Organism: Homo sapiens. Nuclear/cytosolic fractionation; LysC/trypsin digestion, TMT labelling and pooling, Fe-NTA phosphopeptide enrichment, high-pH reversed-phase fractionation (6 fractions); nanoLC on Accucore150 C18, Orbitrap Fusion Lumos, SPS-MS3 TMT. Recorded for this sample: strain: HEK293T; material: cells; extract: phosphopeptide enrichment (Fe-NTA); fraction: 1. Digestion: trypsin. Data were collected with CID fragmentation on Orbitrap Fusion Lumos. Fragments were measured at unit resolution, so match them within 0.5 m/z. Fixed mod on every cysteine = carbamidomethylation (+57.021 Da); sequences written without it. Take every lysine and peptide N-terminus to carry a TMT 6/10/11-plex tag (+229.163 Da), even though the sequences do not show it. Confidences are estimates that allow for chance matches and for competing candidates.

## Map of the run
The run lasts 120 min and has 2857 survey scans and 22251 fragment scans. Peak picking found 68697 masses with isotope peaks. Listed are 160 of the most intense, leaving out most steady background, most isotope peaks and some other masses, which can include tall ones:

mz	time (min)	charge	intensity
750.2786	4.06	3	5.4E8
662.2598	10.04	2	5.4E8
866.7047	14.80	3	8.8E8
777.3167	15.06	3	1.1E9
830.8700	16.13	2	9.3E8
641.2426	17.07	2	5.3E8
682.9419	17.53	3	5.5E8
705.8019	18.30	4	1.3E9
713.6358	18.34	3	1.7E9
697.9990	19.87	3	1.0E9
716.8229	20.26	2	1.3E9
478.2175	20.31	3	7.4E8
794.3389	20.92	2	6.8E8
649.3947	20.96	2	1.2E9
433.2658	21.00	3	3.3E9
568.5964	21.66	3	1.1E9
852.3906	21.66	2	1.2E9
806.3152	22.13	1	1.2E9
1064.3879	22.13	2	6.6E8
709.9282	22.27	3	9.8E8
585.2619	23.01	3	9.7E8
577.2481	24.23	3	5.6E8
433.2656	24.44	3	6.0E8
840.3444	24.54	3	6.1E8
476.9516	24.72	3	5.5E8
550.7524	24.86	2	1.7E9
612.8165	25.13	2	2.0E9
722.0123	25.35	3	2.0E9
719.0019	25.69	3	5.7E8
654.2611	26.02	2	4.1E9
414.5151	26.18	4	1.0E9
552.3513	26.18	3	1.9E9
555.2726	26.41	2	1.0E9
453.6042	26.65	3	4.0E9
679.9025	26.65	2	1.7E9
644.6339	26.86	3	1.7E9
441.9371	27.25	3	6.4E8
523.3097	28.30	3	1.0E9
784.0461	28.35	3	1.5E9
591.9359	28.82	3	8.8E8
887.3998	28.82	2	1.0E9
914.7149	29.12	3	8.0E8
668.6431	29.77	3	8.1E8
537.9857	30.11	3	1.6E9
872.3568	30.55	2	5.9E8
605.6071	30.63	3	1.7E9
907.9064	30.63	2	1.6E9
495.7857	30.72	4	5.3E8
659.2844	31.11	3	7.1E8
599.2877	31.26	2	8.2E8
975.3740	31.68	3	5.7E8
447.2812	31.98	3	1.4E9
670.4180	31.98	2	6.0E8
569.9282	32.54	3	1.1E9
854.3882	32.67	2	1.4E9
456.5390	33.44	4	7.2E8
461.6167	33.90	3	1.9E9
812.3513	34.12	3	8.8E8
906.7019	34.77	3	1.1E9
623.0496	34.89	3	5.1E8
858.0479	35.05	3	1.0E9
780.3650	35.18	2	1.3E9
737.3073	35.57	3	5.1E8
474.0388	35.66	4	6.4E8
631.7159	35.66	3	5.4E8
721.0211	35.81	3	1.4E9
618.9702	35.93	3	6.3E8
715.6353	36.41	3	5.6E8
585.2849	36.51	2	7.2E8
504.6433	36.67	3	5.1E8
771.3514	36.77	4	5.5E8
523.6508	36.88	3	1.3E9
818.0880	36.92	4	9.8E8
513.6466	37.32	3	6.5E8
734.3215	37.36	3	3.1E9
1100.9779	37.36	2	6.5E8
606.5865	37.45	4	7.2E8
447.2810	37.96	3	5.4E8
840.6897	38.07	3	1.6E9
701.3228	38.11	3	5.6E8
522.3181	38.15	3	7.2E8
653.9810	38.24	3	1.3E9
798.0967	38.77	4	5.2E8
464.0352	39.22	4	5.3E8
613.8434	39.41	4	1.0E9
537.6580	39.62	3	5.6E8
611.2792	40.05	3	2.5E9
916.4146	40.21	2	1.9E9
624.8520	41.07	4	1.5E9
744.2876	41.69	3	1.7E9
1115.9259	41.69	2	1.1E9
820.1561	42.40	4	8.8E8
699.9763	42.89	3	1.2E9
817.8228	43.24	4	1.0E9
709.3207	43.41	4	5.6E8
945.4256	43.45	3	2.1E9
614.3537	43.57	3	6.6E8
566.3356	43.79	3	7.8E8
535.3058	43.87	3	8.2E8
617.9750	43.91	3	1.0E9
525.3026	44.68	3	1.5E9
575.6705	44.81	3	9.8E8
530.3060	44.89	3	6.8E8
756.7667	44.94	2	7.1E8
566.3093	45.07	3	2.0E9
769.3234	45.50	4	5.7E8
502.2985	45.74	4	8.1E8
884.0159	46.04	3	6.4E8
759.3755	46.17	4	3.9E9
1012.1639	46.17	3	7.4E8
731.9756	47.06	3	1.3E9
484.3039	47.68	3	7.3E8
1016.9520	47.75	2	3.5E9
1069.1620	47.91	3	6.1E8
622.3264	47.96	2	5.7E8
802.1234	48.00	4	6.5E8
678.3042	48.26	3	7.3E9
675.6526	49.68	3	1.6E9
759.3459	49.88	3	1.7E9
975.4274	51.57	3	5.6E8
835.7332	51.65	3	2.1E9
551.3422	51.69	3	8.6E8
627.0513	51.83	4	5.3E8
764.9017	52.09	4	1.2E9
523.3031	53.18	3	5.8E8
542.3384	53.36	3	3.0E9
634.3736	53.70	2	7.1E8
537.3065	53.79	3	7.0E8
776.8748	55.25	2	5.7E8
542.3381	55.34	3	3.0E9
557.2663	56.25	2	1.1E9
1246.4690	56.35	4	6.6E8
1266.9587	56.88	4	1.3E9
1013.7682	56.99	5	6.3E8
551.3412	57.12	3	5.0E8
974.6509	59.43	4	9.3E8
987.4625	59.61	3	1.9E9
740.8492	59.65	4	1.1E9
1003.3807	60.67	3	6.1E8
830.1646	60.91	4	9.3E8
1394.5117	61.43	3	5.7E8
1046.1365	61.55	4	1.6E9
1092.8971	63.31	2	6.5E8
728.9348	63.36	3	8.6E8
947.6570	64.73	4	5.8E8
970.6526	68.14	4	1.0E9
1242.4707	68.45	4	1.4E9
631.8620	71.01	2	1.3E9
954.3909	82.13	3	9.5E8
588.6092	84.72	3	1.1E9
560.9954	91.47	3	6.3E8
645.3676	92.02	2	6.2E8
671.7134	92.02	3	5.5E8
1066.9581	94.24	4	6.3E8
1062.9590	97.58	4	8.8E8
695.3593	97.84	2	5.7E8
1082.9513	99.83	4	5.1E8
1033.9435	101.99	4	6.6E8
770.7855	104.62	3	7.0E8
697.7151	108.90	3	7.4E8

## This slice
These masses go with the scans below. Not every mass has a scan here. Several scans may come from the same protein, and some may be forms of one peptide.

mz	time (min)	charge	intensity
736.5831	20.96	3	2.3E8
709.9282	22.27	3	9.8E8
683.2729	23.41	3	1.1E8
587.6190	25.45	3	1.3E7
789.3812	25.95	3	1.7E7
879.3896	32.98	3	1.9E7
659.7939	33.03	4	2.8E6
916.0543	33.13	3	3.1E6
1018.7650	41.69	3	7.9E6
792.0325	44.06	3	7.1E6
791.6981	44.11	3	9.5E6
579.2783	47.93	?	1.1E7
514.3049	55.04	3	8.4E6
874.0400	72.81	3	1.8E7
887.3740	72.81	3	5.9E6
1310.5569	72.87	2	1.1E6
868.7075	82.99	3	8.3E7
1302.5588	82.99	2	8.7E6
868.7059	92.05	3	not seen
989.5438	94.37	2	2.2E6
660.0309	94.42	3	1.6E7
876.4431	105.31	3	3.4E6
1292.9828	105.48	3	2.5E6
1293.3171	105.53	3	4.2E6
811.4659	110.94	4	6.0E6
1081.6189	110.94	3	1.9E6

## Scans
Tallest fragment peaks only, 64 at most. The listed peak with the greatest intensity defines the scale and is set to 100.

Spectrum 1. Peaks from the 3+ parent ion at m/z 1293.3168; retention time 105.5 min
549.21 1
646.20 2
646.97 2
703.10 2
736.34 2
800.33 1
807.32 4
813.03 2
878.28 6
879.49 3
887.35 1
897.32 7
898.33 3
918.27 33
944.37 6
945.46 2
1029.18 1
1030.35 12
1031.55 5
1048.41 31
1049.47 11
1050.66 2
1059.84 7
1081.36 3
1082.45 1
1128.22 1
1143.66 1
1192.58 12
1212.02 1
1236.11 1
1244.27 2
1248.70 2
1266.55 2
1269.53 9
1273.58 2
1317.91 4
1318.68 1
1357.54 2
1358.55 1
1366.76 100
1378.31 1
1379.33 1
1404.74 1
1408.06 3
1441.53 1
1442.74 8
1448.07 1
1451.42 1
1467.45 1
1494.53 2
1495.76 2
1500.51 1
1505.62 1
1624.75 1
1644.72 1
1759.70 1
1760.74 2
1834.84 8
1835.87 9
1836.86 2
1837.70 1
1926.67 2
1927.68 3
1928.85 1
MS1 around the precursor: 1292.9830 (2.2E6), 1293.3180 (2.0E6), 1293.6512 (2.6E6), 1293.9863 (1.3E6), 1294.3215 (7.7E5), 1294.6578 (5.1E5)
Peak annotations:
646.20: y9 2+
807.32: b7
878.28: b8
918.27: y14 2+
944.37: y6
945.46: y6 iso1
1048.41: b10-H3PO4
1049.47: b10-H3PO4 iso1
1059.84: y17 2+
1081.36: y7
1082.45: y7 iso1
1192.58: y20 2+
1269.53: y22 2+
1317.91: y23 2+
1408.06: y25-H3PO4 2+
1494.53: b14
1759.70: b17
1760.74: b17 iso1
1834.84: y14
1835.87: y14 iso1
First choice: SSSSSAAAST(+79.97)PPPGPPAPADPLGYLPLHGGYQYK with an M+1 precursor (more likely than not); else SSSSSAAAS(+79.97)TPPPGPPAPADPLGYLPLHGGYQYK with an M+1 precursor (less likely)
The peaks do not settle the modification site.

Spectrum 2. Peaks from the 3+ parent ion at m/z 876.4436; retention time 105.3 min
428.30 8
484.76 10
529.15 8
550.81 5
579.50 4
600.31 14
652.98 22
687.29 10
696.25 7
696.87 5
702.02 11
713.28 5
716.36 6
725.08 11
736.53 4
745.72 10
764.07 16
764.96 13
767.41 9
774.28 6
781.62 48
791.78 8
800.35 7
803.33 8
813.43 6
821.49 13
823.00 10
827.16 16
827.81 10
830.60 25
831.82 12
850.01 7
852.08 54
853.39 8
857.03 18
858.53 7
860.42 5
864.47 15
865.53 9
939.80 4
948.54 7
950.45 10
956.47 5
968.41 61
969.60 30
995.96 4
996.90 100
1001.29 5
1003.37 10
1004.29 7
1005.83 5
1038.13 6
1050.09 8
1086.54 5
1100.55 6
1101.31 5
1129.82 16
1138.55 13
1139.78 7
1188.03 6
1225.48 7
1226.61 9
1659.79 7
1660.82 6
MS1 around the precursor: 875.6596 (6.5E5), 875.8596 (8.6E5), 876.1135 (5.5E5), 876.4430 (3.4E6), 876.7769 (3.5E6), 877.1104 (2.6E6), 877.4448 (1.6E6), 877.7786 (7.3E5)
Peak annotations:
428.30: y4
484.76: y10 2+
529.15: y5
600.31: y6
652.98: b12-H3PO4 2+
687.29: y14 2+
702.02: b12 2+
713.28: y7
725.08: b14-H3PO4 2+
745.72: b13 2+
764.07: y16 2+
781.62: b15-H3PO4 2+
800.35: y8
821.49: b15-H2O 2+
827.16: y18-H3PO4 2+
830.60: b15 2+
853.39: y9-H2O
950.45: y10-H2O
968.41: y10
969.60: y10 iso1
1003.37: b9-H3PO4
1004.29: b9-H3PO4 iso1
1050.09: b20 2+
1138.55: y12
1225.48: y13
1659.79: b15
1660.82: b15 iso1
First choice: SPAASSFGS(+79.97)PGFSGLPASLATGPVR (about even); else S(+79.97)PAASSFGSPGFSGLPASLATGPVR (less likely); else SPAAS(+79.97)SFGSPGFSGLPASLATGPVR (less likely); else SPAASS(+79.97)FGSPGFSGLPASLATGPVR (less likely)
The peaks do not settle the modification site.

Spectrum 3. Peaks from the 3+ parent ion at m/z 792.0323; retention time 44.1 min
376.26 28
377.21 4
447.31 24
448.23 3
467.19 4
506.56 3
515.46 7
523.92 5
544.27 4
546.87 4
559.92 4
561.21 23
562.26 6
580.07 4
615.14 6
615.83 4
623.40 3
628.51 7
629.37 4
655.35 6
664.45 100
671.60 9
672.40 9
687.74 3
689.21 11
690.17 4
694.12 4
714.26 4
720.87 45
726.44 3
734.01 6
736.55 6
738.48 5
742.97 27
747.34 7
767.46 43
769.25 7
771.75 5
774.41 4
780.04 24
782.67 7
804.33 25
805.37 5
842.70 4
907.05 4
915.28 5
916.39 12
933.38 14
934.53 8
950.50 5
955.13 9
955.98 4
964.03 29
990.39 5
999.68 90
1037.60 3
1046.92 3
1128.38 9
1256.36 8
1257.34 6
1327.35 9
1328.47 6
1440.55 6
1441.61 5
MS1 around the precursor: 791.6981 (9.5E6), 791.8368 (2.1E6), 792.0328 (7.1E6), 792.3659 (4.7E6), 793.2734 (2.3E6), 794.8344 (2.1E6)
Peak annotations:
376.26: y1
377.21: y1 iso1
447.31: y2
448.23: y2 iso1
467.19: y6 2+
544.27: y3-NH3
561.21: y3
562.26: y3 iso1
623.40: y9 2+
664.45: b9 2+
671.60: b10-H3PO4 2+
687.74: y10 2+
689.21: y4
690.17: y4 iso1
720.87: b10 2+
769.25: b4
804.33: y5
805.37: y5 iso1
916.39: y6-NH3
933.38: y6
934.53: y6 iso1
950.50: b15-H3PO4 2+
955.13: b14-H2O 2+
964.03: b14 2+
999.68: b15 2+
1128.38: b7
1256.36: b8
1257.34: b8 iso1
1327.35: b9
1328.47: b9 iso1
1440.55: b10
1441.61: b10 iso1
First choice: EENS(+79.97)TEEQALEDQNAK with an M+1 precursor (highly likely); else EENST(+79.97)EEQALEDQNAK with an M+1 precursor (less likely)
The peaks do not settle the modification site.

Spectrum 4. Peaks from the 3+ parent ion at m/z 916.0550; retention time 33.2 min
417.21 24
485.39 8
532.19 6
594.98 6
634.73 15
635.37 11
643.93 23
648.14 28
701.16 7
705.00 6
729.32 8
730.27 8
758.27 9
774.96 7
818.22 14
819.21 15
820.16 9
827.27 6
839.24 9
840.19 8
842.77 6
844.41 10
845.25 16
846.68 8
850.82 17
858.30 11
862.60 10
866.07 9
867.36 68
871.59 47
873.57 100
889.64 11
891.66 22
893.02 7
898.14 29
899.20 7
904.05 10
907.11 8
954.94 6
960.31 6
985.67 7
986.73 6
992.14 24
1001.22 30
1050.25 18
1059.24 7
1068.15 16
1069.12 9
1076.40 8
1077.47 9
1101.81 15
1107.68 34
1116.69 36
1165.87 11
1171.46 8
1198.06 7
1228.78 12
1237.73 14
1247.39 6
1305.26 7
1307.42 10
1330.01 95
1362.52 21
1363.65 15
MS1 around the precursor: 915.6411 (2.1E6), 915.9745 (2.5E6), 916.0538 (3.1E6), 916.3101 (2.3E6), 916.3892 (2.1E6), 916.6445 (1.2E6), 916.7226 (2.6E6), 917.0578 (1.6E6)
Peak annotations:
417.21: y3
532.19: y4
643.93: y11-H3PO4 2+
648.14: b4
701.16: y12-H3PO4 2+
758.27: y6
819.21: b6
820.16: b6 iso1
827.27: y7-H3PO4
867.36: y15-H3PO4 2+
1001.22: y18-H3PO4 2+
1050.25: y18 2+
1059.24: b18-H3PO4 2+
1107.68: y19 2+ or b18 2+
1116.69: b19-H3PO4 2+
1165.87: b19 2+
1237.73: b21-H3PO4 2+
1247.39: b10
1362.52: b11
1363.65: b11 iso1
First choice: SESDGNPTTEDESSRS(+79.97)PEDLER (about even); else SESDGNPTTEDES(+79.97)SRSPEDLER (less likely); else SESDGNPTTEDESS(+79.97)RSPEDLER (less likely)
The peaks do not settle the modification site.

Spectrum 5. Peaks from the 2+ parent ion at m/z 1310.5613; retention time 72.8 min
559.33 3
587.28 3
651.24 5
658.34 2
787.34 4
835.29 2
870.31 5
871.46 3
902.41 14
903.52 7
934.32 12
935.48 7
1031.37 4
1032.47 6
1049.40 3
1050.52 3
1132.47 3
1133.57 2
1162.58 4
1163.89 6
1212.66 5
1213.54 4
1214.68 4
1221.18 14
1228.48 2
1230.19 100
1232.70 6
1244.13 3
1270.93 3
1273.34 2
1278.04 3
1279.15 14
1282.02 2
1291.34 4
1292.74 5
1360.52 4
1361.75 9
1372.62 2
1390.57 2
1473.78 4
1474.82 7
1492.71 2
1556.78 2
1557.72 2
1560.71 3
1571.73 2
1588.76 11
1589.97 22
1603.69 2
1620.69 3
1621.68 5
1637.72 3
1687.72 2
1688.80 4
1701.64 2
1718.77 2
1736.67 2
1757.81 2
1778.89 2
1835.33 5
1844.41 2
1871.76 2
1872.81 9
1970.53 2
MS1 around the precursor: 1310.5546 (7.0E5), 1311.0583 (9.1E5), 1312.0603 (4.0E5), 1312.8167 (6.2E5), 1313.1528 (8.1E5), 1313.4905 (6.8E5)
Peak annotations:
559.33: b3
651.24: y5
658.34: b4
787.34: b5
835.29: y7-H3PO4
902.41: b6
903.52: b6 iso1
934.32: y8-H3PO4
935.48: y8-H3PO4 iso1
1032.47: y8
1049.40: y9-H3PO4
1132.47: b8
1133.57: b8 iso1
1162.58: y10-H3PO4
1360.52: b10
1390.57: y12-H3PO4
1473.78: b11
1560.71: a12
1588.76: b12
1589.97: y13
1620.69: y14-H3PO4
1687.72: b13
1701.64: y14-NH3
1871.76: b15-H3PO4
First choice: AEEVEDETVELDVS(+79.97)DEEM(+15.99)AR (almost certain)

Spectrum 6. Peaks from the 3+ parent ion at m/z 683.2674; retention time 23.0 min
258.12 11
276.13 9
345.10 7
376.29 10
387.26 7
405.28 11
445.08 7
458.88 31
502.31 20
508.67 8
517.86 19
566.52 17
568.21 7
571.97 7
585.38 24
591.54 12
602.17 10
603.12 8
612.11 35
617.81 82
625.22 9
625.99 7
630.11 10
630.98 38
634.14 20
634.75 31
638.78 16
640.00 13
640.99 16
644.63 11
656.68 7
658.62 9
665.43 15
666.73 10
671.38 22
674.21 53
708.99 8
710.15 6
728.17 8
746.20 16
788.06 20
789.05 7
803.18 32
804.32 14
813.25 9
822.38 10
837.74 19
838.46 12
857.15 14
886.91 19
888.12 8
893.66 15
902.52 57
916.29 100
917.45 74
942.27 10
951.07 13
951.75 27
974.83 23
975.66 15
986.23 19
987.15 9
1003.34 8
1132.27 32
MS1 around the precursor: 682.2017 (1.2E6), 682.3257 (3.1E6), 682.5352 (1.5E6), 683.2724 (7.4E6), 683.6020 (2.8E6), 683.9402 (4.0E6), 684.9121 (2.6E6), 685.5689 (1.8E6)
Peak annotations:
276.13: y2
502.31: b7 2+
630.98: b9 2+
674.21: b10 2+
728.17: b4-H2O
746.20: b4
788.06: y6
789.05: y6 iso1
803.18: b5
804.32: b5 iso1
813.25: b12-H2O 2+
822.38: b12 2+
837.74: b13-H3PO4 2+
886.91: b13 2+
902.52: b14-H3PO4 2+
916.29: b6
917.45: b6 iso1
942.27: b14-H2O 2+
951.75: b14 2+
1003.34: b7
1132.27: y9
First choice: EEEEGISQESS(+79.97)EEEQ (more likely than not); else EEEEGISQES(+79.97)SEEEQ (less likely)
The peaks do not settle the modification site.

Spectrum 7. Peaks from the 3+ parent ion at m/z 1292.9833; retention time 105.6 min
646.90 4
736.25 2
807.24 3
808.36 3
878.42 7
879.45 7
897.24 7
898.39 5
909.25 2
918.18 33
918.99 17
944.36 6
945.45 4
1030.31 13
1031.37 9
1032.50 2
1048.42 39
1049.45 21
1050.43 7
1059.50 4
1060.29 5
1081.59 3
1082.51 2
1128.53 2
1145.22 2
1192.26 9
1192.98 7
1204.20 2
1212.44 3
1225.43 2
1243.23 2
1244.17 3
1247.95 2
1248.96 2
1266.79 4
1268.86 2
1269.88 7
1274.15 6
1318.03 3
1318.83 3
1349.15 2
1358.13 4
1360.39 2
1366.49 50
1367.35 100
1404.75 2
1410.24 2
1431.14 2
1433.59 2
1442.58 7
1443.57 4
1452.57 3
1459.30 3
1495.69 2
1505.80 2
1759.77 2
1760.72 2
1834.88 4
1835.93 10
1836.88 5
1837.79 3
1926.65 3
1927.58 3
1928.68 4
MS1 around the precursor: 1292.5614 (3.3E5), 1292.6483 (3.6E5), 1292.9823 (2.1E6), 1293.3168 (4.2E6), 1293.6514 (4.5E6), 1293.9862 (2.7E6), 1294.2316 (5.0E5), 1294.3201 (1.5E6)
Peak annotations:
736.25: b6
807.24: b7
878.42: b8
918.18: y14 2+
944.36: y6
945.45: y6 iso1
1048.42: b10-H3PO4
1049.45: b10-H3PO4 iso1
1059.50: y17 2+
1081.59: y7
1082.51: y7 iso1
1192.26: y20 2+
1225.43: b11-H2O
1318.03: y23 2+
1366.49: y24 2+
1404.75: y10
1759.77: b17
1760.72: b17 iso1
1834.88: y14
First choice: SSSSSAAAST(+79.97)PPPGPPAPADPLGYLPLHGGYQYK (about even); else SSSSSAAAS(+79.97)TPPPGPPAPADPLGYLPLHGGYQYK (less likely)
The peaks do not settle the modification site.

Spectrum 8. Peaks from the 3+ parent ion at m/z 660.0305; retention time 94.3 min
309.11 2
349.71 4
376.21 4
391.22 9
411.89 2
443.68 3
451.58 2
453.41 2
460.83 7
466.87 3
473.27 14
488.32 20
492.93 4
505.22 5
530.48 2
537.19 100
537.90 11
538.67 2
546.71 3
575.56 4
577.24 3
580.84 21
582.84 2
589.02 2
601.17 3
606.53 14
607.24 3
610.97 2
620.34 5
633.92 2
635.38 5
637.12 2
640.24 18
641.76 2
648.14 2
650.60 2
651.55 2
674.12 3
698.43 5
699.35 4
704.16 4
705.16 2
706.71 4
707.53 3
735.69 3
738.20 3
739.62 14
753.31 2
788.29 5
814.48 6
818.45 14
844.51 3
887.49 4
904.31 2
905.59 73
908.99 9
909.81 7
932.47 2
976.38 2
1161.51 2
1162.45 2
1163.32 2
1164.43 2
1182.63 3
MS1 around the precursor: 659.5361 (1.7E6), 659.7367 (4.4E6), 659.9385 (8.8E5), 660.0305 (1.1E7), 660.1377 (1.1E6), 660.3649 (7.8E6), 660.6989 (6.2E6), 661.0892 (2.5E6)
Peak annotations:
349.71: y4 2+
376.21: y1
391.22: y5-H3PO4 2+
473.27: y2
488.32: y7-H3PO4 2+
537.19: y7 2+
580.84: y8 2+
640.24: b10-H3PO4 2+
698.43: y4
818.45: b5
887.49: b6-H2O
905.59: b6
1182.63: b9-H3PO4
First choice: QLSFISPPT(+79.97)PQPK (almost certain)

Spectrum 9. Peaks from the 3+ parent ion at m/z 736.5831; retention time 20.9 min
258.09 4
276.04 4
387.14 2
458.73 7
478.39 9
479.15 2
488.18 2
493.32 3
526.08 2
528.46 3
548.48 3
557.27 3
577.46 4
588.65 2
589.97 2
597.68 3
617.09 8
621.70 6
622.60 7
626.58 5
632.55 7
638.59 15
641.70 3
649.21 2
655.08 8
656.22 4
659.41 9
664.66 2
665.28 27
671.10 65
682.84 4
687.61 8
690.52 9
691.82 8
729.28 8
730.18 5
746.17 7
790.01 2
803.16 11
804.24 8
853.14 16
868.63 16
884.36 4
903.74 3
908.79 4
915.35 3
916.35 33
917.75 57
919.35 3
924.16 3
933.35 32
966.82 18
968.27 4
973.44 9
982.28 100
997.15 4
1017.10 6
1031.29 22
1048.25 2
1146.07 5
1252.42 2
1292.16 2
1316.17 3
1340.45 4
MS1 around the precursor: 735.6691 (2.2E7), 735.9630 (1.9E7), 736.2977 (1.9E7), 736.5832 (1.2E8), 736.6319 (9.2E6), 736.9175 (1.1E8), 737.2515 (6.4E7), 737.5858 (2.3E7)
Peak annotations:
276.04: y2
488.18: b2
493.32: b7-H3PO4 2+
557.27: b8-H3PO4 2+
617.09: b3
621.70: b9-H3PO4 2+
671.10: b9 2+
746.17: b4
803.16: b5
853.14: b12-H3PO4 2+
916.35: b6
917.75: b13-H3PO4 2+
966.82: b13 2+
982.28: b14-H3PO4 2+
997.15: y7
1031.29: b14 2+
1292.16: y9
1340.45: b9
First choice: EEEEGIS(+79.97)QES(+79.97)S(+79.97)EEEQ (highly likely)

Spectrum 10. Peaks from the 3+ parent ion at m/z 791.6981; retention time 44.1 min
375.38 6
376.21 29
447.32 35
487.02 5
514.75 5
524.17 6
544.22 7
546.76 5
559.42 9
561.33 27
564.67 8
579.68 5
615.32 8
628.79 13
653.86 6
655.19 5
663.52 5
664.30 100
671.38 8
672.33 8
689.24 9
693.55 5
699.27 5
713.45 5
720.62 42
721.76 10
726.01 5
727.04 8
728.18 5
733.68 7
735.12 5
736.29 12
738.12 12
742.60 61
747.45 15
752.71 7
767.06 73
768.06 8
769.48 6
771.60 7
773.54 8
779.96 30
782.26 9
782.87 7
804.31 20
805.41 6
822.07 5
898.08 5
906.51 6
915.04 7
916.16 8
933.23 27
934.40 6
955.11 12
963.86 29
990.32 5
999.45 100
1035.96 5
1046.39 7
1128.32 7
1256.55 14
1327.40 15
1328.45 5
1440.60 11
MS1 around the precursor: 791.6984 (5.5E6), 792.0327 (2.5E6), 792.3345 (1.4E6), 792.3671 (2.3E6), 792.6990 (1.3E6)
Peak annotations:
376.21: y1
447.32: y2
544.22: y3-NH3
559.42: y8 2+
561.33: y3
579.68: b8-H3PO4 2+
615.32: b9-H3PO4 2+
628.79: b8 2+
655.19: b9-H2O 2+
664.30: b9 2+
689.24: y4
720.62: b10 2+
736.29: b11-H3PO4 2+
804.31: y5
805.41: y5 iso1
915.04: b14-H3PO4 2+
933.23: y6
934.40: y6 iso1
955.11: b14-H2O 2+
963.86: b14 2+
990.32: b15-H2O 2+
999.45: b15 2+ or b6
1046.39: y7
1128.32: b7
1256.55: b8
1327.40: b9
1328.45: b9 iso1
1440.60: b10
First choice: EENS(+79.97)TEEQALEDQNAK (highly likely); else EENST(+79.97)EEQALEDQNAK (less likely)
The peaks do not settle the modification site.

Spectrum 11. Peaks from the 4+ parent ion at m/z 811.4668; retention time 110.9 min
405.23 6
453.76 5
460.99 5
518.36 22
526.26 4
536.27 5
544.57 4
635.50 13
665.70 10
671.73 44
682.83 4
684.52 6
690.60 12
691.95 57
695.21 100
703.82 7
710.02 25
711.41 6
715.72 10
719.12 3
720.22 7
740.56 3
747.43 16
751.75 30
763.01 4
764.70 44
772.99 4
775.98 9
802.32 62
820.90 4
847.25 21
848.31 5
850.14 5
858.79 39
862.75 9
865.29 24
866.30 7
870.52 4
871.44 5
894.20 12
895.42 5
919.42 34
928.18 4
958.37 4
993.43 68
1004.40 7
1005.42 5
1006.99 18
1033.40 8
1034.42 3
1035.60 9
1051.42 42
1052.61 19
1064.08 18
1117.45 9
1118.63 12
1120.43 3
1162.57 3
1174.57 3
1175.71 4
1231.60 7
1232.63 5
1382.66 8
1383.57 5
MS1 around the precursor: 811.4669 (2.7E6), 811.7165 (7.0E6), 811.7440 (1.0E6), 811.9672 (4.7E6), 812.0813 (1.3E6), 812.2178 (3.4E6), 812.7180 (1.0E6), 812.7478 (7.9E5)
Peak annotations:
460.99: y6 2+
671.73: y17 3+
690.60: y18 3+
695.21: b4 or y11 2+
715.72: b13-H3PO4 2+
747.43: y20 3+
751.75: y12 2+
764.70: b13 2+
802.32: y13 2+
820.90: b14 2+
858.79: y14 2+
862.75: b15-H2O 2+
871.44: b15 2+
894.20: y15 2+
958.37: y16 2+
1004.40: b7
1005.42: b7 iso1
1006.99: y17 2+
1035.60: y18 2+
1064.08: y19 2+
1117.45: b8 or b20-H2O 2+
1120.43: y20 2+
1174.57: b9
1231.60: b10
1232.63: b10 iso1
First choice: NAIS(+79.97)LPVIGGPQALTLPTAQAPPKPPR (highly likely)

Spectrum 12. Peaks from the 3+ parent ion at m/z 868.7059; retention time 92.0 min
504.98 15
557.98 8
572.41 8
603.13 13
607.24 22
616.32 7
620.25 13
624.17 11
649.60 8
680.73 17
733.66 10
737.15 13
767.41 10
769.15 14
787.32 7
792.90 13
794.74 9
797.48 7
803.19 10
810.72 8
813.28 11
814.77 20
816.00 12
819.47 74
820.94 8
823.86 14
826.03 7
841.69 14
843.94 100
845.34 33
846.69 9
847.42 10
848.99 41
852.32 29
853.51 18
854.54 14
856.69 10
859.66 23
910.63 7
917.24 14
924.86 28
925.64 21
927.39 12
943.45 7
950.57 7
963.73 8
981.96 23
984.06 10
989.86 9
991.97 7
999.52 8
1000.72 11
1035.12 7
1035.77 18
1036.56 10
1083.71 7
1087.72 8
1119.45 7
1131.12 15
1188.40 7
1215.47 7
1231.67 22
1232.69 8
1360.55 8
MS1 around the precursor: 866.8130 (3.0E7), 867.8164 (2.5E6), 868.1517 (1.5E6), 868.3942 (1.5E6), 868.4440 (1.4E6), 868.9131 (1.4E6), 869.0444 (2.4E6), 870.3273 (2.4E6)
Peak annotations:
680.73: b10 2+
737.15: y12 2+ or b11 2+
794.74: b12 2+
819.47: y7-H3PO4
852.32: y14 2+
917.24: y7
924.86: y16-H3PO4 2+
1131.12: b18-H3PO4 2+ or y9
1215.47: b19 2+
1231.67: b9
1232.69: b9 iso1
1360.55: b10
First choice: AEEVEDETVELDVS(+79.97)DEEMAR (highly likely)

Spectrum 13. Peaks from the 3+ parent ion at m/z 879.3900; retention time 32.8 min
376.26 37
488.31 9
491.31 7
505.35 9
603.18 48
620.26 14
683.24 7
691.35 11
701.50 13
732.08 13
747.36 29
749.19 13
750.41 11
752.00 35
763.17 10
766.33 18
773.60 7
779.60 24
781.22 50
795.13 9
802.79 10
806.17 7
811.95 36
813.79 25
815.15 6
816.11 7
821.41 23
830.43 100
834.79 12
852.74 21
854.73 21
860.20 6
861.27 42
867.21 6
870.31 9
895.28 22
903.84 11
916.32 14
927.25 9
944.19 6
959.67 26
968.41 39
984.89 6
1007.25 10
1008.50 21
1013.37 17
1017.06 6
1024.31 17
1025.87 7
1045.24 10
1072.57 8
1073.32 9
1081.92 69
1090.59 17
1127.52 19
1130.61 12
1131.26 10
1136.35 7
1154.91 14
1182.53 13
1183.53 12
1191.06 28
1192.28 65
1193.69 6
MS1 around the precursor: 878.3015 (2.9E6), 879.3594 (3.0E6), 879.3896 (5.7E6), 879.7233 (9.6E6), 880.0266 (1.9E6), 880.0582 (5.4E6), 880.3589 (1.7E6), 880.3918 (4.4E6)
Peak annotations:
376.26: y1
488.31: b2
491.31: y2
603.18: b3
620.26: y3
747.36: y8 2+
766.33: b9-H3PO4 2+
811.95: y9 2+
895.28: y10 2+ or b11-H3PO4 2+
916.32: b6-H3PO4
968.41: y12-H3PO4 2+
1025.87: y13-H3PO4 2+
1073.32: b13 2+
1081.92: b14-H3PO4 2+
1090.59: y14-H3PO4 2+
1131.26: b14 2+ or y14-NH3 2+
1136.35: y7
First choice: EEDEDS(+79.97)EKEEEEEDK (almost certain)

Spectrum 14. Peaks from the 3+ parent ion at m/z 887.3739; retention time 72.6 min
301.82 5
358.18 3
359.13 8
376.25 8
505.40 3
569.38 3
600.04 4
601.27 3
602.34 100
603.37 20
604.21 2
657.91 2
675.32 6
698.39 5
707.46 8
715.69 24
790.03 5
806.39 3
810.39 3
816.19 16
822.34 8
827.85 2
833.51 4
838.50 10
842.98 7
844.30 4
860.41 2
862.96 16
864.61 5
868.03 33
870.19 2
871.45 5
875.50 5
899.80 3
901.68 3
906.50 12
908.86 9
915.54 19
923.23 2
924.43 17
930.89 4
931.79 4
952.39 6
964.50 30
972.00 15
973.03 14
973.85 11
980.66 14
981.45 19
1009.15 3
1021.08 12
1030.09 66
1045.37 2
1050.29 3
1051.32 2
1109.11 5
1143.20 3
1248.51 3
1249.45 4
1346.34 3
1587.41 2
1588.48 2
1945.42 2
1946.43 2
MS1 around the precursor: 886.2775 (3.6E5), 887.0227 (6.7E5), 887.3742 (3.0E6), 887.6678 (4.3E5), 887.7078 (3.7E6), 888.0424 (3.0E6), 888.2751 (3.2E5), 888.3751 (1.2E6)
Peak annotations:
301.82: y3 2+
376.25: y1
505.40: y2
569.38: b3
602.34: y3
603.37: y3 iso1
657.91: y9 2+
715.69: y4
844.30: y5
899.80: b13-H2O 2+
908.86: b13 2+
924.43: b14-H3PO4 2+
952.39: b7-H3PO4
964.50: b14-H2O 2+
980.66: b15-H3PO4 2+
1021.08: b15-H2O 2+
1030.09: b15 2+
1050.29: b7
1051.32: b7 iso1
1248.51: b9-H3PO4
1346.34: b9
First choice: EPLENS(+79.97)AS(+79.97)ESS(+79.97)DTELPEK (about even); else EPLENS(+79.97)AS(+79.97)ES(+79.97)SDTELPEK (less likely); else EPLENS(+79.97)ASES(+79.97)S(+79.97)DTELPEK (less likely); else EPLENSAS(+79.97)ES(+79.97)S(+79.97)DTELPEK (less likely)
The peaks do not settle the modification site.

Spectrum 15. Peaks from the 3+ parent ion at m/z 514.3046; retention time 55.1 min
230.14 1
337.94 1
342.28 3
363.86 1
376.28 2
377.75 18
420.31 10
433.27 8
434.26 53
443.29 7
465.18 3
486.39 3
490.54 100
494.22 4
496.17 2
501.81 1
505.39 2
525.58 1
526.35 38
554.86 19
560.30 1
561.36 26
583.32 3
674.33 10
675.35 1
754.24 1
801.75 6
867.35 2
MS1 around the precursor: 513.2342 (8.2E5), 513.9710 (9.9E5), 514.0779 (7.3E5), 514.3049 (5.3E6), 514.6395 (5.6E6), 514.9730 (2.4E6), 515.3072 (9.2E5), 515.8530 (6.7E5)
Peak annotations:
342.28: b5 2+
376.28: y1
377.75: b6 2+
433.27: y2
434.26: b7 2+
490.54: b8 2+ or y3
494.22: y9 2+
526.35: b9 2+
554.86: b10 2+
561.36: y4
583.32: b11 2+
674.33: y5
675.35: y5 iso1
754.24: b6
867.35: b7
First choice: MGHAGAIIAGGK (almost certain)

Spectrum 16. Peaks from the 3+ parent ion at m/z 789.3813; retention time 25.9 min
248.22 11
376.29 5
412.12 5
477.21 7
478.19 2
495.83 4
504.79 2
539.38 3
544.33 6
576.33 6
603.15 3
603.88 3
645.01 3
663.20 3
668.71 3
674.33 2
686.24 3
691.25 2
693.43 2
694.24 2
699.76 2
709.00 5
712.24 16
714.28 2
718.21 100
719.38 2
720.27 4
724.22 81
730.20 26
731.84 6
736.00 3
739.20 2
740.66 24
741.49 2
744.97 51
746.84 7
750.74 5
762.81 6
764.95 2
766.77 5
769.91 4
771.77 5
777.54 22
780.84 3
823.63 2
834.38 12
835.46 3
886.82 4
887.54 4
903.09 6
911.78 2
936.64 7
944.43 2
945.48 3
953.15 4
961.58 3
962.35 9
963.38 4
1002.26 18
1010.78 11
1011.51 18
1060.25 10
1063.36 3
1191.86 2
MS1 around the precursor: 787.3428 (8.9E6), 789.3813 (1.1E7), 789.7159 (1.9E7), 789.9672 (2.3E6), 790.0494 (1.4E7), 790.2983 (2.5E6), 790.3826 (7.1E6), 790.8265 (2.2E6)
Peak annotations: none made
First choice: unassigned

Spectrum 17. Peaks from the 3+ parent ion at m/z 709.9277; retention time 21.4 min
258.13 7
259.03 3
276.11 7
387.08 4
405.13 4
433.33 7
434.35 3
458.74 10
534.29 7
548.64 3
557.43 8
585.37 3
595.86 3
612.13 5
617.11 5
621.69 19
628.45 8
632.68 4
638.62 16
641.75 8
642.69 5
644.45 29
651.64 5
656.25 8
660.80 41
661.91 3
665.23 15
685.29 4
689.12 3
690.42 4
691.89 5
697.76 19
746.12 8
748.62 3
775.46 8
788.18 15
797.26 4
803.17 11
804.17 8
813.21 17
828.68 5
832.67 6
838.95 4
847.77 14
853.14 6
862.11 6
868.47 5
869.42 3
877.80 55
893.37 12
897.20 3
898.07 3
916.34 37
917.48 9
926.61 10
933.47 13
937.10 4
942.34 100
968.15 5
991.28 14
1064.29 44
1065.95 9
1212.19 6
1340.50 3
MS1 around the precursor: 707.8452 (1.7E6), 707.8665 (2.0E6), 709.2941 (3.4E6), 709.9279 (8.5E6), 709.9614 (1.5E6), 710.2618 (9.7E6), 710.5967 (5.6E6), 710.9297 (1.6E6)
Against scan 9, this peptide measures about 79.97 Da lighter. The peaks in common include scan 9's b3, b4, b5, b6, b9 and y2. Moved by the same mass, divided by the ion's charge: that scan's b13 2+ to 926.61, b14 2+ to 991.28, y9 to 1212.19.
Peak annotations:
258.13: y2-H2O
276.11: y2
387.08: y3-H2O
405.13: y3
458.74: b6 2+
534.29: y4
557.43: b8-H3PO4 2+
617.11: b3
621.69: b9-H3PO4 2+
665.23: b10-H3PO4 2+
746.12: b4
788.18: y6
803.17: b5
813.21: b12-H3PO4 2+
877.80: b13-H3PO4 2+
916.34: b6
917.48: b6 iso1
926.61: b13 2+
942.34: b14-H3PO4 2+
991.28: b14 2+
1212.19: y9
1340.50: b9
First choice: EEEEGIS(+79.97)QESS(+79.97)EEEQ (more likely than not); else EEEEGISQES(+79.97)S(+79.97)EEEQ (less likely)
The peaks do not settle the modification site.

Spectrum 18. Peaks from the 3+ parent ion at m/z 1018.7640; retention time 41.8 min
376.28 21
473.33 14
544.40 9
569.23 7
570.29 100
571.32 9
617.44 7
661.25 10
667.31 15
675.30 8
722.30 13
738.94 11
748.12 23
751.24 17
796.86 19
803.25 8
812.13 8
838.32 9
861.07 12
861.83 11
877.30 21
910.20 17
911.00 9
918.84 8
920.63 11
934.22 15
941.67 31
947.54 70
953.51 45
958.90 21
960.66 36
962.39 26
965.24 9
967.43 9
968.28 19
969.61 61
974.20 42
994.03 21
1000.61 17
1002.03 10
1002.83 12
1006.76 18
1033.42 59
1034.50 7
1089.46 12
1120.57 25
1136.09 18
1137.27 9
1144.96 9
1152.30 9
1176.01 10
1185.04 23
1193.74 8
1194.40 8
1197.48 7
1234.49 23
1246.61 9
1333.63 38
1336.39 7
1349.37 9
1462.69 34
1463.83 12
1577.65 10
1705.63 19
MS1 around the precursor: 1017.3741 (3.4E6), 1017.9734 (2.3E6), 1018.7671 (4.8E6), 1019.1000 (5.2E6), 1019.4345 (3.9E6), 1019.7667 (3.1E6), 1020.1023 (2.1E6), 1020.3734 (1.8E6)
Peak annotations:
376.28: y1
473.33: y2
569.23: y8-H3PO4 2+
570.29: y3
571.32: y3 iso1
661.25: b4
667.31: b11 2+
675.30: y9 2+
748.12: y11-H3PO4 2+ or b5
751.24: y4
796.86: y11 2+
812.13: y12-H3PO4 2+
838.32: y5
877.30: b6
918.84: y14-H3PO4 2+
934.22: b7
953.51: y6
958.90: b16-H2O 2+ or y14-H2O 2+
962.39: y15-H3PO4 2+
968.28: y14 2+ or b16 2+
1033.42: b8
1034.50: b8 iso1
1089.46: y17 2+
1120.57: b9 or y7
1144.96: y18-H2O 2+
1152.30: b19 2+
1194.40: b20-H3PO4 2+
1197.48: y19 2+
1234.49: b10
1333.63: b11
1349.37: y9 or y22 2+
1462.69: b12
1463.83: b12 iso1
1577.65: b13
1705.63: b14
First choice: QDTSSEGVSNVEDQNDS(+79.97)DST(+79.97)PPK (highly likely); else QDTSSEGVSNVEDQNDS(+79.97)DS(+79.97)TPPK (less likely)
The peaks do not settle the modification site.

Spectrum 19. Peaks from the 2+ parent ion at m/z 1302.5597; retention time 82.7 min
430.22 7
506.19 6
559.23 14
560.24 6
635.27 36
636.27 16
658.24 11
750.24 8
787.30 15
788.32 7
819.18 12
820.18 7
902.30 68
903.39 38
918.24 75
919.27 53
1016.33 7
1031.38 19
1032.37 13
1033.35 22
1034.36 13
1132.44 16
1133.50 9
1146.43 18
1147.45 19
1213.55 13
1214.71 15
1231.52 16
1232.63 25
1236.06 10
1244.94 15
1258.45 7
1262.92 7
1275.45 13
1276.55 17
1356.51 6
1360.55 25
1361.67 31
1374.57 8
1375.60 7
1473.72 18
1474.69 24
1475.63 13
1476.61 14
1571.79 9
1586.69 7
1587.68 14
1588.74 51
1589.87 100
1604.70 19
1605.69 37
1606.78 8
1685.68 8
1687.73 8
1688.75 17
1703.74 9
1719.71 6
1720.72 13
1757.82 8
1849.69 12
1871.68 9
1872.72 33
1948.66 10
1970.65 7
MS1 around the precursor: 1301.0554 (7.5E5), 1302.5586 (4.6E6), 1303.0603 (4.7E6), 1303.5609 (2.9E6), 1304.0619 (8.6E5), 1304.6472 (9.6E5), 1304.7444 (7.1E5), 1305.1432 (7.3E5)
Relative to scan 5, this peptide measures about 16.00 Da lighter. Shared peaks include that scan's b4, b5, b6, b8, b10, b11, b12 and b13. Moved by the same mass: that scan's y5 to 635.27, y8 to 1016.33.
Peak annotations:
430.22: b2
506.19: y4
559.23: b3
560.24: b3 iso1
635.27: y5
636.27: y5 iso1
658.24: b4
750.24: y6
787.30: b5
788.32: b5 iso1
819.18: y7-H3PO4
820.18: y7-H3PO4 iso1
902.30: b6
903.39: b6 iso1
918.24: y8-H3PO4
919.27: y8-H3PO4 iso1
1016.33: y8
1031.38: b7
1032.37: b7 iso1
1033.35: y9-H3PO4
1034.36: y9-H3PO4 iso1
1132.44: b8
1133.50: b8 iso1
1146.43: y10-H3PO4
1213.55: b9-H2O
1231.52: b9
1275.45: y11-H3PO4
1356.51: y11-NH3
1360.55: b10
1374.57: y12-H3PO4
1375.60: y12-H3PO4 iso1
1473.72: b11
1588.74: b12
1604.70: y14-H3PO4
1685.68: y14-NH3
1687.73: b13
1719.71: y15-H3PO4
1871.68: b15-H3PO4
First choice: AEEVEDETVELDVS(+79.97)DEEMAR (almost certain)

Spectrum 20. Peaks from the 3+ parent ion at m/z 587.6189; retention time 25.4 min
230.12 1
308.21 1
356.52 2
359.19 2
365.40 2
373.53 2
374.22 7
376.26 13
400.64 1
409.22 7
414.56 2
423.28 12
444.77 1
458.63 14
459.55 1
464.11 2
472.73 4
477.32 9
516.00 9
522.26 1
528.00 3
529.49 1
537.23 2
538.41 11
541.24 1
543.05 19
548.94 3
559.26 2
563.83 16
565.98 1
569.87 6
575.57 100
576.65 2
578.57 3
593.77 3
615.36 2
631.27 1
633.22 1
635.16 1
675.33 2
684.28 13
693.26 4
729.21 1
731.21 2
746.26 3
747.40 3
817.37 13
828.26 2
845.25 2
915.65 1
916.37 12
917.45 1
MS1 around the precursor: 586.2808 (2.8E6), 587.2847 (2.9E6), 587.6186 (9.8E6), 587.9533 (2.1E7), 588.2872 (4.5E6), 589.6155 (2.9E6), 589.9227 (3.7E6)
Peak annotations:
374.22: y5-H3PO4 2+
376.26: y1
409.22: b6 2+
423.28: y5 2+
458.63: b7 2+
472.73: y6 2+
477.32: y2
516.00: b8 2+
593.77: b10-H3PO4 2+
684.28: b11-H2O 2+
693.26: b11 2+
731.21: y4
746.26: b5
817.37: b6
845.25: y5
916.37: b7
First choice: SEANDAVNSS(+79.97)TK (more likely than not); else SEANDAVNS(+79.97)STK (less likely); else SEANDAVNSST(+79.97)K (less likely)
The peaks do not settle the modification site.

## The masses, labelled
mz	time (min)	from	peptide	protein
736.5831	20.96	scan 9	EEEEGIS(+79.97)QES(+79.97)S(+79.97)EEEQ	HMGA1
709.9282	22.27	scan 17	EEEEGIS(+79.97)QESS(+79.97)EEEQ (site uncertain)	HMGA1
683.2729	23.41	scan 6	EEEEGISQESS(+79.97)EEEQ (site uncertain)	HMGA1
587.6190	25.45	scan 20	SEANDAVNSS(+79.97)TK (site uncertain)	CASC3
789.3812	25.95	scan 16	unknown	-
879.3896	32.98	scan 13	EEDEDS(+79.97)EKEEEEEDK	ZEB1
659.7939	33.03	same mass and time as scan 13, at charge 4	EEDEDS(+79.97)EKEEEEEDK	ZEB1
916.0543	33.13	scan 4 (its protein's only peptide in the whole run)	SESDGNPTTEDESSRS(+79.97)PEDLER (site uncertain)	SIX5 (rests on one peptide)
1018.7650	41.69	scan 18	QDTSSEGVSNVEDQNDS(+79.97)DST(+79.97)PPK (site uncertain)	ZEB1
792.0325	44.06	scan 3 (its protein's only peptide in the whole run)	EENS(+79.97)TEEQALEDQNAK with an M+1 precursor (site uncertain)	UTP3 (rests on one peptide)
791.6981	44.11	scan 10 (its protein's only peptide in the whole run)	EENS(+79.97)TEEQALEDQNAK (site uncertain)	UTP3 (rests on one peptide)
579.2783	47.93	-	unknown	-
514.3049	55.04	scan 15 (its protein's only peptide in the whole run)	MGHAGAIIAGGK	SUCLG1 (rests on one peptide)
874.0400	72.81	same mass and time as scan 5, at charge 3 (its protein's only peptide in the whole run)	AEEVEDETVELDVS(+79.97)DEEM(+15.99)AR	MPHOSPH6 (rests on one peptide)
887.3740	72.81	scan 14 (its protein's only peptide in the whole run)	EPLENS(+79.97)AS(+79.97)ESS(+79.97)DTELPEK (site uncertain)	PITX1 (rests on one peptide)
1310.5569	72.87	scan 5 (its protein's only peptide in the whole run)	AEEVEDETVELDVS(+79.97)DEEM(+15.99)AR	MPHOSPH6 (rests on one peptide)
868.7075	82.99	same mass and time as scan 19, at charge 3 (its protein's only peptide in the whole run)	AEEVEDETVELDVS(+79.97)DEEMAR	MPHOSPH6 (rests on one peptide)
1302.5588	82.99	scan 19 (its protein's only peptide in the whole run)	AEEVEDETVELDVS(+79.97)DEEMAR	MPHOSPH6 (rests on one peptide)
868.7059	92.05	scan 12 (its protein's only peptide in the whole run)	AEEVEDETVELDVS(+79.97)DEEMAR	MPHOSPH6 (rests on one peptide)
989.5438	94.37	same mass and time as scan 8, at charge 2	QLSFISPPT(+79.97)PQPK	PRPF3
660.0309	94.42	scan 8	QLSFISPPT(+79.97)PQPK	PRPF3
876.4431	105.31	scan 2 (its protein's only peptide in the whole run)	SPAASSFGS(+79.97)PGFSGLPASLATGPVR (site uncertain)	NUP42 (rests on one peptide)
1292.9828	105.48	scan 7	SSSSSAAAST(+79.97)PPPGPPAPADPLGYLPLHGGYQYK (site uncertain)	RBM15B
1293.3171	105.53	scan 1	SSSSSAAAST(+79.97)PPPGPPAPADPLGYLPLHGGYQYK with an M+1 precursor (site uncertain)	RBM15B
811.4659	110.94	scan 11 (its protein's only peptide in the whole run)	NAIS(+79.97)LPVIGGPQALTLPTAQAPPKPPR	CDC42EP2 (rests on one peptide)
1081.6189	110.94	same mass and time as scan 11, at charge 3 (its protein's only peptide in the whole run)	NAIS(+79.97)LPVIGGPQALTLPTAQAPPKPPR	CDC42EP2 (rests on one peptide)

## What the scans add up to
- Scans 13 and 18: 2 peptides of Zinc finger E-box-binding homeobox 1 (ZEB1, P37275). These scans cover residues 871-893 and 1031-1045 of its 1124 residues.